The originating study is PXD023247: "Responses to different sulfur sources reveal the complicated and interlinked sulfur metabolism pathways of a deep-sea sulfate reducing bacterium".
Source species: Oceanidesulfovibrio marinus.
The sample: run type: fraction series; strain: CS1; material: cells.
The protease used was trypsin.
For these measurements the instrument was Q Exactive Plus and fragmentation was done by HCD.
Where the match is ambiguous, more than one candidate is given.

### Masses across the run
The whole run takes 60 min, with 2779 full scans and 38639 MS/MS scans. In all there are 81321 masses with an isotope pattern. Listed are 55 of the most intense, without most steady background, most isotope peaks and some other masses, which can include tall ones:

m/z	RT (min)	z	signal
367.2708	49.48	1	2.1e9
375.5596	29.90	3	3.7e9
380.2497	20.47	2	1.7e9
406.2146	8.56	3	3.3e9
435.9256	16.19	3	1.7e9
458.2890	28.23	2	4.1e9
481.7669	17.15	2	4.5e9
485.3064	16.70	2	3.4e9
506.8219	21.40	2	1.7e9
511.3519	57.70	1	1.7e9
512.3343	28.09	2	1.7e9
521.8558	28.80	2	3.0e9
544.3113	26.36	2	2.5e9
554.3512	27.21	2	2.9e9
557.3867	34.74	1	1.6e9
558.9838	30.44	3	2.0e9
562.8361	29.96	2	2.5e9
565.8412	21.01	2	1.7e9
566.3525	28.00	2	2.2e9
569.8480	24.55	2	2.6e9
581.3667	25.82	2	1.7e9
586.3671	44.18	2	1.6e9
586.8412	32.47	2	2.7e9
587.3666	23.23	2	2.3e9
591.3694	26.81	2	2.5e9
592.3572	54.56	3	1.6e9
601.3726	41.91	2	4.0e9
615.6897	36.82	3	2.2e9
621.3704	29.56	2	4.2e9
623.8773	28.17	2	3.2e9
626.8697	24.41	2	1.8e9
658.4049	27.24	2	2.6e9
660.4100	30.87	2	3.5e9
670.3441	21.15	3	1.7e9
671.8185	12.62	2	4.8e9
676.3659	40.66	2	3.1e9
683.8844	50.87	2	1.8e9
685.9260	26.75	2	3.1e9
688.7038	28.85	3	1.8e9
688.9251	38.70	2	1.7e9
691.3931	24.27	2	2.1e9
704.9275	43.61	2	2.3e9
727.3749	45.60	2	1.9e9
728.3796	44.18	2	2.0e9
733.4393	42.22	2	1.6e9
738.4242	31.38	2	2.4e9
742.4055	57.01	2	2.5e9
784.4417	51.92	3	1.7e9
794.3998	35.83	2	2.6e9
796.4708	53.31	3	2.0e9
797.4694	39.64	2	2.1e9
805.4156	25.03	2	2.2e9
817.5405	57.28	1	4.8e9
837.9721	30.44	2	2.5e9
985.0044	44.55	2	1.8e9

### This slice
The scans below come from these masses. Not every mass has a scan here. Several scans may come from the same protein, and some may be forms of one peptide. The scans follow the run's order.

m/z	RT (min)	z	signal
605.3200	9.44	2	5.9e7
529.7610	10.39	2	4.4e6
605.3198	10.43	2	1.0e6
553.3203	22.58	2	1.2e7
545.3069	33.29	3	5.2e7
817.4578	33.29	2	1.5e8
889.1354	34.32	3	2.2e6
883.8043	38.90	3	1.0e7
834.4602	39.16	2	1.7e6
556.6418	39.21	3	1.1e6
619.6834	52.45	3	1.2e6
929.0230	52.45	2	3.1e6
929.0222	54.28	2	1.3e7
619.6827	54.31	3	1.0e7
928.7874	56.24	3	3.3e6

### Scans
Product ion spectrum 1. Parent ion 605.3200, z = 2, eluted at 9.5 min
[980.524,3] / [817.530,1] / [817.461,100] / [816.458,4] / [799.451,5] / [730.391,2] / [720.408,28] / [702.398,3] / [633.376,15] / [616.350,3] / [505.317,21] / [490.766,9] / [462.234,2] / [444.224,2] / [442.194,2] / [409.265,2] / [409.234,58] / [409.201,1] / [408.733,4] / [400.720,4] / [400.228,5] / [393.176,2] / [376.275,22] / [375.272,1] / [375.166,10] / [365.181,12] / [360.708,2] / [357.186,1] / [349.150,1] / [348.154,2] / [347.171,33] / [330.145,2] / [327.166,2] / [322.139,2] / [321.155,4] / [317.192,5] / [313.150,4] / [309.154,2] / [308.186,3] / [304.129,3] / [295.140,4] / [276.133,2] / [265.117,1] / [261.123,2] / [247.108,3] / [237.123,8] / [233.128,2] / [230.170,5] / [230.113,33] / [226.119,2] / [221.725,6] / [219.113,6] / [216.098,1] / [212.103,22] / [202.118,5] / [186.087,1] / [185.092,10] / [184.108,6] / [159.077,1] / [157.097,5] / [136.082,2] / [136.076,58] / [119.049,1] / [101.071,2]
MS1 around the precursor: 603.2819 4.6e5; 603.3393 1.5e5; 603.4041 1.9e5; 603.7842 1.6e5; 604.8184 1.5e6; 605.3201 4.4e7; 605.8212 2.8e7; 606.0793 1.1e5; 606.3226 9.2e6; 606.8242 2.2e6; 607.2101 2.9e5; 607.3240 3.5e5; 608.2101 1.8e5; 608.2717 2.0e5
Ions assigned: 101.071 = a2, 136.076 = Imm-Y, 157.097 = int. PS-CO, 159.077 = int. GT, 185.092 = int. PS, 202.118 = a3, 212.103 = b3-H2O, 216.098 = int. SQ, 230.113 = b3, 230.170 = whole tag, 233.128 = int. YP-CO, 237.123 = int. TY-CO, 247.108 = int. TY-H2O, 261.123 = int. YP, 265.117 = int. TY, 295.140 = int. PSQ-H2O, 304.129 = int. GTY-H2O, 313.150 = int. PSQ, 322.139 = int. GTY, 330.145 = int. YPS-H2O, 348.154 = int. YPS, 360.708 = y4++, 365.181 = a4, 375.166 = b4-H2O, 376.275 = y1, 393.176 = b4, 400.228 = y5-H2O++, 400.720 = y5-NH3++, 409.234 = y5++, 442.194 = int. PSQE, 490.766 = y6++, 505.317 = y2, 616.350 = y3-NH3, 633.376 = y3, 702.398 = y4-H2O, 720.408 = y4, 799.451 = y5-H2O, 817.461 = y5, 980.524 = y6
Top candidate: AGTYPSQEK[TMT6plex] - confident, 99%

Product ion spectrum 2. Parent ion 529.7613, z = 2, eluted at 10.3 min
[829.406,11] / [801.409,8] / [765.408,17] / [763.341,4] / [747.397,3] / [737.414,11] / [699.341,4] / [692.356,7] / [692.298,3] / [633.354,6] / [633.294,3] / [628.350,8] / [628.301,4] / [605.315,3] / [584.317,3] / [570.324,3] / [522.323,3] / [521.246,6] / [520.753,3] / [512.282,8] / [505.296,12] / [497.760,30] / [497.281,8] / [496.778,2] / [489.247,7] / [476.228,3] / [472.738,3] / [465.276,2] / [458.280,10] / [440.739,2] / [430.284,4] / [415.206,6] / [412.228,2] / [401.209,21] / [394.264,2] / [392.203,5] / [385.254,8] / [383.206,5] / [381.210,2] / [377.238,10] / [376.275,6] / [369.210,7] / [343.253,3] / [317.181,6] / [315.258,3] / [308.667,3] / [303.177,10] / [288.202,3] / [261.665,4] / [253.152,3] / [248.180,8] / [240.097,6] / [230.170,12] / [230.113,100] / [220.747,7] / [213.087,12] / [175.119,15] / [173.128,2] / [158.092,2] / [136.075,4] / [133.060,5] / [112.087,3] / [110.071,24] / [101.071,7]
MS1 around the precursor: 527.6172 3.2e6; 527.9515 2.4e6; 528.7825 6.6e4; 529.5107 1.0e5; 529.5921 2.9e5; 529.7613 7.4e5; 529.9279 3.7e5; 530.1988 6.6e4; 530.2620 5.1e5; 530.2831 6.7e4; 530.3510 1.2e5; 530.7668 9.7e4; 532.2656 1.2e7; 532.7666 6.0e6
Ions assigned: 110.071 = Imm-H, 133.060 = y1, 213.087 = y2-NH3, 230.113 = y2, 230.170 = whole tag, 315.258 = a1, 343.253 = b1, 415.206 = b5++, 430.284 = a2, 458.280 = b2, 497.760 = parent-CH4SO++, 520.753 = parent-H2O++, 521.246 = parent-NH3++, 605.315 = b3, 628.350 = b4-CH4SO, 765.408 = b5-CH4SO, 801.409 = a5, 829.406 = b5
Top candidate: [TMT6plex]-IDM[Oxidation]SHPN - confident, 99%

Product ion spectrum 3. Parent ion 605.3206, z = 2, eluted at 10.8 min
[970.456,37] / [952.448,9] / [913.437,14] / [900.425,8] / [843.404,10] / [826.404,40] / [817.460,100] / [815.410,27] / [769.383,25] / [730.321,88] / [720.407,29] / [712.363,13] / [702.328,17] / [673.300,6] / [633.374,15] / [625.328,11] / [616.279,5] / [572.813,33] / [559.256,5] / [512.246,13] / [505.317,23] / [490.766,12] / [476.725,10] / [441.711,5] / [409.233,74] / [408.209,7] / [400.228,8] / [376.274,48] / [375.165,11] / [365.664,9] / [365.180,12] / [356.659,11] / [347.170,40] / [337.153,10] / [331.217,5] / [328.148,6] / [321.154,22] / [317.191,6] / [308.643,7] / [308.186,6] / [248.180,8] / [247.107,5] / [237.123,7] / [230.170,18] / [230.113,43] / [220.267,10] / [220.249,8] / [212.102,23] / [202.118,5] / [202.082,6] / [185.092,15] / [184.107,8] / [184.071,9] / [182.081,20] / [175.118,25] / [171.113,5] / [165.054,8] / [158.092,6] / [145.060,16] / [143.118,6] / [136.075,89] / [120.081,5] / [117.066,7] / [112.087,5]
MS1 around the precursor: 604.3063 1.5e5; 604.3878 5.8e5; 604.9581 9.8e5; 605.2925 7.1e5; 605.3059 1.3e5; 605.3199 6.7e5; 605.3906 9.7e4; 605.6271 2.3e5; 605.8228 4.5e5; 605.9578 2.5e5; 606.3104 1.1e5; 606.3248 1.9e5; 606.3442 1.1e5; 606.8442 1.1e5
The same precursor as scan 1. The peaks in common include that scan's b3, y1, y2, y3, y4, y5, y5++ and y6++.
Ions assigned: 136.075 = Imm-Y, 185.092 = int. PS, 202.118 = a3, 212.102 = b3-H2O, 230.113 = b3, 230.170 = whole tag, 375.165 = b4-H2O, 376.274 = y1, 400.228 = y5-H2O++, 409.233 = y5++, 490.766 = y6++, 505.317 = y2, 559.256 = b6-H2O, 633.374 = y3, 720.407 = y4, 817.460 = y5
Top candidate: AGTYPSQEK[TMT6plex] - confident, 99%

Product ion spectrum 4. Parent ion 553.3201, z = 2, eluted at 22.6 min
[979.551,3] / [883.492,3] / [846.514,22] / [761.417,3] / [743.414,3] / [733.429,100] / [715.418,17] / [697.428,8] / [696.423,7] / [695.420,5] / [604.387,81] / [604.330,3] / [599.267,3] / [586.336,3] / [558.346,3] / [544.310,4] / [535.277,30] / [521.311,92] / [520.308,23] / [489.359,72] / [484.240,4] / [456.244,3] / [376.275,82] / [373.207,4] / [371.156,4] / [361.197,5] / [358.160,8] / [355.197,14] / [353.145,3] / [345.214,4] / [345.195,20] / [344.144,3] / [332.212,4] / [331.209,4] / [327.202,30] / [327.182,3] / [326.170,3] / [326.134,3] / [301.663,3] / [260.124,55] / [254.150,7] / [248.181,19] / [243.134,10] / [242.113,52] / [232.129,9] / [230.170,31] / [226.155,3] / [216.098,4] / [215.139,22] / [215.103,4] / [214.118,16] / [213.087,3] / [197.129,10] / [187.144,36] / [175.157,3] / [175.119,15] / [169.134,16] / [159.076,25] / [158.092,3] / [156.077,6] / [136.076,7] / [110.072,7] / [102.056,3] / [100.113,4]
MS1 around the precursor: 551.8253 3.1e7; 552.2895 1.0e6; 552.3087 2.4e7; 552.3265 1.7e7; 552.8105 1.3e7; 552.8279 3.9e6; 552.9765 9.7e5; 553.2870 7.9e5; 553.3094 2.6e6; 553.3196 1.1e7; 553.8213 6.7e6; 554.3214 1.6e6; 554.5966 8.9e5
Ions assigned: 102.056 = Imm-E, 159.076 = b2, 187.144 = int. TI-CO, 197.129 = int. TI-H2O, 215.139 = int. TI, 230.170 = whole tag, 232.129 = a3, 242.113 = b3-H2O, 243.134 = int. IE, 260.124 = b3, 345.214 = a4, 355.197 = b4-H2O, 358.160 = int. IED, 373.207 = b4, 376.275 = y1, 484.240 = b5-H2O, 489.359 = y2, 544.310 = parent-H2O++, 599.267 = b6-H2O, 604.387 = y3, 715.418 = y4-H2O, 733.429 = y4, 846.514 = y5
Top candidate: TGTIEDLK[TMT6plex] - confident, 99%

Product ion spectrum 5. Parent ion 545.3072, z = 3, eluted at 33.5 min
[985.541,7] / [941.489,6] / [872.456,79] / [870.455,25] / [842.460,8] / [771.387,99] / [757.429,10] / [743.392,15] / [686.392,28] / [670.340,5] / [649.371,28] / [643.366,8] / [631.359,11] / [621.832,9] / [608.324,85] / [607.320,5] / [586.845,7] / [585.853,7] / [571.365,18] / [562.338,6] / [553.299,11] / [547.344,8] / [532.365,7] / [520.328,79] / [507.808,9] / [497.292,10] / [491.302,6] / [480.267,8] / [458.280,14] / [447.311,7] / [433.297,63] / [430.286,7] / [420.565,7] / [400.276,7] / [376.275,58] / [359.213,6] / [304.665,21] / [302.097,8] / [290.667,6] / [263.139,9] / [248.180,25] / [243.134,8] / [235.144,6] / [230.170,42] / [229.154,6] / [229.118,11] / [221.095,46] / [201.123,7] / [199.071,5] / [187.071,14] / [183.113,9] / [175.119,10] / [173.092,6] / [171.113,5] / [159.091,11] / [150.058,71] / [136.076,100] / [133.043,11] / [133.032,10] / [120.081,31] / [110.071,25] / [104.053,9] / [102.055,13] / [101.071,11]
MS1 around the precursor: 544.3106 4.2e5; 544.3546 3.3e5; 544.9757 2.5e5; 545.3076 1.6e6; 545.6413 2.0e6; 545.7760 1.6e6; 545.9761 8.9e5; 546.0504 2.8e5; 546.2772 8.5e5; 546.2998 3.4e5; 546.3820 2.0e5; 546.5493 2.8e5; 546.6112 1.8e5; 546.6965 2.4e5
Ions assigned: 102.055 = Imm-E, 230.170 = whole tag, 302.097 = int. DAD, 359.213 = b1, 376.275 = y1, 430.286 = a2, 433.297 = y2, 458.280 = b2, 520.328 = y3, 571.365 = b3, 631.359 = y4-H2O, 649.371 = y4, 686.392 = b4, 757.429 = b5, 872.456 = b6, 985.541 = b7
Top candidate: [TMT6plex]-EVIDADLESGK[TMT6plex] - confident, 99%

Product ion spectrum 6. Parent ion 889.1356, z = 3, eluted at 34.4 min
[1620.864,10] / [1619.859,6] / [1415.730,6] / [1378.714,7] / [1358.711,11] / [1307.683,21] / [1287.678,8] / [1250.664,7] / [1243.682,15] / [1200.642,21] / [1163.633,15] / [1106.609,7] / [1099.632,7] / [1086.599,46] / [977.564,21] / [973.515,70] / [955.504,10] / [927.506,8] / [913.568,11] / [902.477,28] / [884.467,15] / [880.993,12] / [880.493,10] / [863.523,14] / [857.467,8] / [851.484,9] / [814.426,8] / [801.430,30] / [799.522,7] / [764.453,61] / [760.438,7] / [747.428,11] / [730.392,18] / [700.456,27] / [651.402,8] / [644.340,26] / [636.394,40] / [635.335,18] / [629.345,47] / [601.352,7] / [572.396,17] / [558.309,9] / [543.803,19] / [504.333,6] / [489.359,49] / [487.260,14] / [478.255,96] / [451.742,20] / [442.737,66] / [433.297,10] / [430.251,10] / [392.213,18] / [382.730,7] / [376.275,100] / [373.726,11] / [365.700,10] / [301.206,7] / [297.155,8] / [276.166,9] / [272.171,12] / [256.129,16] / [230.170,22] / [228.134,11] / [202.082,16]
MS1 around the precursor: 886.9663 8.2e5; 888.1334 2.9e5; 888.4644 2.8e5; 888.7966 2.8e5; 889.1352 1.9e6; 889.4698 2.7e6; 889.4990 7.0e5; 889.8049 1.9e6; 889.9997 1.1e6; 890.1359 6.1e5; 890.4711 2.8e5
Ions assigned: 202.082 = int. NS, 228.134 = int. IN, 230.170 = whole tag, 376.275 = y1, 382.730 = y4++, 489.359 = y2, 572.396 = y3-CH4SO, 601.352 = a4, 629.345 = b4, 636.394 = y3, 700.456 = y4-CH4SO, 730.392 = b5, 747.428 = y4-NH3, 764.453 = y4, 799.522 = y5-CH4SO, 801.430 = b6, 863.523 = y5, 884.467 = b7-H2O, 902.477 = b7, 913.568 = y6-CH4SO, 955.504 = b8-H2O, 973.515 = b8, 977.564 = y6, 1086.599 = b9, 1099.632 = y8-CH4SO, 1106.609 = y7, 1163.633 = y8, 1200.642 = b10, 1243.682 = y10-CH4SO, 1250.664 = y9, 1287.678 = b11, 1307.683 = y10, 1358.711 = b12, 1378.714 = y11, 1415.730 = b13
Top candidate: [TMT6plex]-DNGITATAINSAGSGENVQM[Oxidation]LK[TMT6plex] - confident, 99%
Looks chimeric with: [TMT6plex]-AEQAGQIAEFAGK[TMT6plex], charge 2, m/z 889.50; its peaks: 430.251 = b2, 433.297 = y2, 504.333 = y3, 558.309 = b3, 651.402 = y4, 814.426 = b6, 851.484 = y6, 927.506 = b7

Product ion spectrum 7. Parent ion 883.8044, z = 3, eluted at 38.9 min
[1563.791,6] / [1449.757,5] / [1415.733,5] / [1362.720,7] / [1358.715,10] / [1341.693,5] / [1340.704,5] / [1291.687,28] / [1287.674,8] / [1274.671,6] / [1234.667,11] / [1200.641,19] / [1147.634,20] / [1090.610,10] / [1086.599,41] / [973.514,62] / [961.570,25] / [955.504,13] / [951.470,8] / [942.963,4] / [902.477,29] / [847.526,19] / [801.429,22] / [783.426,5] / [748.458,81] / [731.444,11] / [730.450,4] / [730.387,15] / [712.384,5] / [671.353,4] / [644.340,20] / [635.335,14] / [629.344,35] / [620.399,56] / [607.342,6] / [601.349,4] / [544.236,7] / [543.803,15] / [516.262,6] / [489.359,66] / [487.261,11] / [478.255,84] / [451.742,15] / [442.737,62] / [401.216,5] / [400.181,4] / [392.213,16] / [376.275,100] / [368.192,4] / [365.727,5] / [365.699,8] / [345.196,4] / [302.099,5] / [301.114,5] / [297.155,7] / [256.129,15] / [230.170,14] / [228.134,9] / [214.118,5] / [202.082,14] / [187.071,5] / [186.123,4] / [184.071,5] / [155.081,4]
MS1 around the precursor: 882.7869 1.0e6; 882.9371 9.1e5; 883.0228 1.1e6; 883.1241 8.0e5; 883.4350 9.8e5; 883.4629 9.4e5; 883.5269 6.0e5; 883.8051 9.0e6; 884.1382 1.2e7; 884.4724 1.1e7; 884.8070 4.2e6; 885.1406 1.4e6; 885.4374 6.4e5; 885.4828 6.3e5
Compared with scan 6, the neutral mass is about 15.99 Da lighter. Recurring here: scan 6's b8, b9, b10, b11, b12, b13, y1 and y2. Shifted by that mass: scan 6's y3 to 620.399, y4 to 748.458, y5 to 847.526, y6 to 961.570, y7 to 1090.610.
Ions assigned: 184.071 = int. NS-H2O, 186.123 = int. NV-CO, 187.071 = int. GE, 202.082 = int. NS, 214.118 = int. NV, 228.134 = int. IN, 230.170 = whole tag, 301.114 = int. GEN, 345.196 = b1, 376.275 = y1, 400.181 = int. GENV, 489.359 = y2, 516.262 = b3, 601.349 = a4, 620.399 = y3, 629.344 = b4, 712.384 = b5-H2O, 730.387 = b5, 730.450 = y4-H2O, 748.458 = y4, 783.426 = b6-H2O, 801.429 = b6, 847.526 = y5, 902.477 = b7, 955.504 = b8-H2O, 961.570 = y6, 973.514 = b8, 1086.599 = b9, 1090.610 = y7, 1147.634 = y8, 1200.641 = b10, 1234.667 = y9, 1274.671 = y10-NH3, 1287.674 = b11, 1291.687 = y10, 1340.704 = b12-H2O, 1341.693 = b12-NH3, 1358.715 = b12, 1362.720 = y11, 1415.733 = b13, 1449.757 = y12, 1563.791 = y13
Top candidate: [TMT6plex]-DNGITATAINSAGSGENVQMLK[TMT6plex] - confident, 99%

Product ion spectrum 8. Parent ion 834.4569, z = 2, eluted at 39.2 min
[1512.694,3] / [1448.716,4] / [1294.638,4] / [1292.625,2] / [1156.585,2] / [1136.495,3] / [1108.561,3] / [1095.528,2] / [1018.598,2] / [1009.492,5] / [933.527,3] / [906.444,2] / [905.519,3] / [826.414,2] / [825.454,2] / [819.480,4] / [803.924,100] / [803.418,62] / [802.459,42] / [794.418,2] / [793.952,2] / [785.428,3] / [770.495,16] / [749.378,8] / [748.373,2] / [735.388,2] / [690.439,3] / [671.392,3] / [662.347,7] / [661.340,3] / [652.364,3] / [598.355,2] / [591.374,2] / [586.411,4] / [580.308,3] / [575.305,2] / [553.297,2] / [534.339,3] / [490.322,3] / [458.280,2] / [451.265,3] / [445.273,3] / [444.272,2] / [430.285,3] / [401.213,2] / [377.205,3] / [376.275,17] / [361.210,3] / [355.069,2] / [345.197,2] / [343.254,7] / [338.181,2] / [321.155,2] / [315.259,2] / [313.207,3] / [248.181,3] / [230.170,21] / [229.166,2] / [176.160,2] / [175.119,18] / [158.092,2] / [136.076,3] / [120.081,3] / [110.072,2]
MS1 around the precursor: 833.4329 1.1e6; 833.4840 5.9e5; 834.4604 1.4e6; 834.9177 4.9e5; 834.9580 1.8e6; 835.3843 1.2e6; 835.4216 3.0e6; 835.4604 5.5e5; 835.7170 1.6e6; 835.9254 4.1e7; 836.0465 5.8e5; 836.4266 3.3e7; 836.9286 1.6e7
Ions assigned: 120.081 = Imm-F, 230.170 = whole tag, 315.259 = a1, 343.254 = b1, 376.275 = y1, 490.322 = b2, 591.374 = b3, 671.392 = y4-CH4SO, 690.439 = b4, 735.388 = y4, 802.459 = parent-CH4SO++, 819.480 = b5, 825.454 = parent-H2O++, 933.527 = b6
Top candidate: [TMT6plex]-LFTVENPM[Oxidation]DK[TMT6plex] - probable, 90%

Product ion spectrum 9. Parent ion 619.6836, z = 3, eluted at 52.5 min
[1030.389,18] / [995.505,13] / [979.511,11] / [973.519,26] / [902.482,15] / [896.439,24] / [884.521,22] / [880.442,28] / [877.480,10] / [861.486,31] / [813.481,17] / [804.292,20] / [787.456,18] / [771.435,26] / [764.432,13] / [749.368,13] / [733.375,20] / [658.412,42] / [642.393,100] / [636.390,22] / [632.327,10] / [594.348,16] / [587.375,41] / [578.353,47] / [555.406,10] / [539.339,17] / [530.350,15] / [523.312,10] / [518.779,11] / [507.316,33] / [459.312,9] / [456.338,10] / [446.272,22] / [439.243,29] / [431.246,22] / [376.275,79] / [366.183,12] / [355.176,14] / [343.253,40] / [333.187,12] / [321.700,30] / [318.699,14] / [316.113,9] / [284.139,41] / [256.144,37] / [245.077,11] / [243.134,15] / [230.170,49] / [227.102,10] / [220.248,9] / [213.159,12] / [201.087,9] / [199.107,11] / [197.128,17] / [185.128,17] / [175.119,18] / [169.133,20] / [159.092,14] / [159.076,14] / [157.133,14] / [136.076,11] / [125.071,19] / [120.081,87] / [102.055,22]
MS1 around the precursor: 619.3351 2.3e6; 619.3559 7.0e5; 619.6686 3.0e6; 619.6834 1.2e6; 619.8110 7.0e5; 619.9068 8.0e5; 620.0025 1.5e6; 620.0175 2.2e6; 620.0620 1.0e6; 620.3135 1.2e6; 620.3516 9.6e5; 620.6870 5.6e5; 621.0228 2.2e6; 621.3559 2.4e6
Ions assigned: 102.055 = Imm-E, 120.081 = Imm-F, 175.119 = y1, 230.170 = whole tag, 316.113 = int. AEN[Deamidated], 321.700 = y6++, 333.187 = y3, 343.253 = b1, 446.272 = y4, 587.375 = b3, 642.393 = y6, 658.412 = b4, 771.435 = y7, 787.456 = b5, 884.521 = y8, 902.482 = b6, 973.519 = b7
Top candidate: [TMT6plex]-LPFAEN[Deamidated]ALEPVISAR - confident, 99%

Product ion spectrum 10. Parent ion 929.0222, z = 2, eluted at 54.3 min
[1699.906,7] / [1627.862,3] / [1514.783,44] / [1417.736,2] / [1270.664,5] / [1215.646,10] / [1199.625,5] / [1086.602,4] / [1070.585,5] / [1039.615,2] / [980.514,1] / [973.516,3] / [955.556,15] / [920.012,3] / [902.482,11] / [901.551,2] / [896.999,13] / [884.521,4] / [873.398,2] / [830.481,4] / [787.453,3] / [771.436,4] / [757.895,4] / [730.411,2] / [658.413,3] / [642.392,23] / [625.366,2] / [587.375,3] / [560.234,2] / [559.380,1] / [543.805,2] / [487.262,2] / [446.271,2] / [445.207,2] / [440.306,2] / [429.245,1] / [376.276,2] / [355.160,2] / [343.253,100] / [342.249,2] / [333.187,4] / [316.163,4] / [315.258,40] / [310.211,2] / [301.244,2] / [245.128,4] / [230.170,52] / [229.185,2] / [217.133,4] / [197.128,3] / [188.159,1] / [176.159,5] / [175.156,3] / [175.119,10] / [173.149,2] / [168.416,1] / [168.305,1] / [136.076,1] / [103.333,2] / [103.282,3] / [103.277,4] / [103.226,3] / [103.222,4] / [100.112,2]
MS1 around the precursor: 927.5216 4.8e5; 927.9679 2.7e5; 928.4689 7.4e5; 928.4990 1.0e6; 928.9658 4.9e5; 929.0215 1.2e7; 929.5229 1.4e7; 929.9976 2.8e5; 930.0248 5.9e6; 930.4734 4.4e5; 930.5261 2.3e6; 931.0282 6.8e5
Same neutral mass as scan 9, in a different charge state, but 2 min later. Recurring here: scan 9's b6, b7, y1, y3, y4, y6, y7 and y8.
Ions assigned: 175.119 = y1, 197.128 = int. PV, 217.133 = int. PF-CO, 230.170 = whole tag, 245.128 = int. PF, 310.211 = int. PVI, 315.258 = a1, 316.163 = y3-NH3, 333.187 = y3, 343.253 = b1, 429.245 = y4-NH3, 440.306 = b2, 445.207 = int. PFAE, 446.271 = y4, 559.380 = a3, 560.234 = int. PFAEN[Deamidated], 587.375 = b3, 625.366 = y6-NH3, 642.392 = y6, 658.413 = b4, 757.895 = y14++, 771.436 = y7, 787.453 = b5, 884.521 = y8, 902.482 = b6, 920.012 = parent-H2O++, 955.556 = y9, 973.516 = b7, 1070.585 = y10, 1086.602 = b8, 1199.625 = y11, 1215.646 = b9, 1270.664 = y12, 1417.736 = y13, 1514.783 = y14
Top candidate: [TMT6plex]-LPFAEN[Deamidated]ALEPVISAR - confident, 99%

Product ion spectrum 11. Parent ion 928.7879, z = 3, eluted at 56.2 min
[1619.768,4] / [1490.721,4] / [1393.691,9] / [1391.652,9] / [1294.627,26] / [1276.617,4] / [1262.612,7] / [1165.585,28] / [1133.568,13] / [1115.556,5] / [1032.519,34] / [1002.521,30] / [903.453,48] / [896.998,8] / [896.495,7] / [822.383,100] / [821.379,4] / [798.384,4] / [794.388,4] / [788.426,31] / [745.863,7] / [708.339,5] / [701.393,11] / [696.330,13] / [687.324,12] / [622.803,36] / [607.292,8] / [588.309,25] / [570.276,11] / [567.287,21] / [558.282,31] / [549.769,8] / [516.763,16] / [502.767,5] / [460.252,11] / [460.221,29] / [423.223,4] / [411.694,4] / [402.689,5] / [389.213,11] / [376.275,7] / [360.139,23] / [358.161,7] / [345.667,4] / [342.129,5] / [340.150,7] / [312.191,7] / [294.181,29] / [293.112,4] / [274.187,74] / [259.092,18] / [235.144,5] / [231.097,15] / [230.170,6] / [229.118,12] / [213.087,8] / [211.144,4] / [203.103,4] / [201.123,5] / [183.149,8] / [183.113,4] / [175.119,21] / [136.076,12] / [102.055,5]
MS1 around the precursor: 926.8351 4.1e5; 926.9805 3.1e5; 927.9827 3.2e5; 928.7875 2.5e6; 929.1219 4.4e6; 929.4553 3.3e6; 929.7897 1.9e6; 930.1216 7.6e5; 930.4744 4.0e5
Ions assigned: 102.055 = Imm-E, 136.076 = Imm-Y, 175.119 = y1, 183.113 = int. SI-H2O, 183.149 = int. PL-CO, 201.123 = int. SI, 203.103 = int. TE-CO, 211.144 = int. PL, 213.087 = int. TE-H2O, 229.118 = int. EV, 230.170 = whole tag, 231.097 = int. TE, 259.092 = int. EE, 274.187 = y2, 293.112 = int. EY, 294.181 = int. PLT-H2O, 312.191 = int. PLT, 340.150 = int. EEV-H2O, 342.129 = int. TEE-H2O, 358.161 = int. EEV, 360.139 = int. TEE, 389.213 = y3, 460.252 = y4, 570.276 = int. PLTEE, 588.309 = y5, 607.292 = b3, 701.393 = y6, 708.339 = b4, 788.426 = y7, 794.388 = a5, 822.383 = b5, 903.453 = y8, 1002.521 = y9, 1032.519 = b7, 1115.556 = b8-H2O, 1133.568 = b8, 1165.585 = y10, 1262.612 = b9, 1276.617 = y11-H2O, 1294.627 = y11, 1391.652 = b10, 1393.691 = y12, 1490.721 = b11, 1619.768 = b12
Top candidate: [TMT6plex]-FDDTNPLTEEVEYVDSIQADVR - confident, 99%

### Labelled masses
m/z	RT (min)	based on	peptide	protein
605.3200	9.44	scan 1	AGTYPSQEK[TMT6plex]	C4-dicarboxylate ABC transporter substrate-binding protein (A0A6P1ZIV7)
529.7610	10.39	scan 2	[TMT6plex]-IDM[Oxidation]SHPN	glnS
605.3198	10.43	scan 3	AGTYPSQEK[TMT6plex]	C4-dicarboxylate ABC transporter substrate-binding protein (A0A6P1ZIV7)
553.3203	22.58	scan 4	TGTIEDLK[TMT6plex]	C4-dicarboxylate ABC transporter substrate-binding protein (A0A6P1ZIV7)
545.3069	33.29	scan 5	[TMT6plex]-EVIDADLESGK[TMT6plex]	glnS
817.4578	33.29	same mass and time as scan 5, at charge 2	[TMT6plex]-EVIDADLESGK[TMT6plex]	glnS
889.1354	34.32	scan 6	[TMT6plex]-DNGITATAINSAGSGENVQM[Oxidation]LK[TMT6plex]	C4-dicarboxylate ABC transporter substrate-binding protein (A0A6P1ZIV7)
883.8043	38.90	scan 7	[TMT6plex]-DNGITATAINSAGSGENVQMLK[TMT6plex]	C4-dicarboxylate ABC transporter substrate-binding protein (A0A6P1ZIV7)
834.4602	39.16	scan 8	[TMT6plex]-LFTVENPM[Oxidation]DK[TMT6plex]	glnS
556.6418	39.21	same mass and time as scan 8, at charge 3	[TMT6plex]-LFTVENPM[Oxidation]DK[TMT6plex]	glnS
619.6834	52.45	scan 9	[TMT6plex]-LPFAEN[Deamidated]ALEPVISAR	Superoxide dismutase (A0ABX6NL54)
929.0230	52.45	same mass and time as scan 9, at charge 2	[TMT6plex]-LPFAEN[Deamidated]ALEPVISAR	Superoxide dismutase (A0ABX6NL54)
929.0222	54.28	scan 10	[TMT6plex]-LPFAEN[Deamidated]ALEPVISAR	Superoxide dismutase (A0ABX6NL54)
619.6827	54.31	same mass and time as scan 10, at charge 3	[TMT6plex]-LPFAEN[Deamidated]ALEPVISAR	Superoxide dismutase (A0ABX6NL54)
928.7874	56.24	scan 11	[TMT6plex]-FDDTNPLTEEVEYVDSIQADVR	glnS

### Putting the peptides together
- Scans 1, 3, 4, 6 and 7: 3 peptides of C4-dicarboxylate ABC transporter substrate-binding protein (DQK91_12090, A0A6P1ZIV7). These scans cover residues 60-81, 135-142 and 247-255 of its 329 residues.
- Scans 2, 5, 8 and 11: 4 peptides of Glutamine--tRNA ligase (glnS, A0ABX6NML9). These scans cover residues 18-28, 71-92, 181-187 and 480-489 of its 564 residues.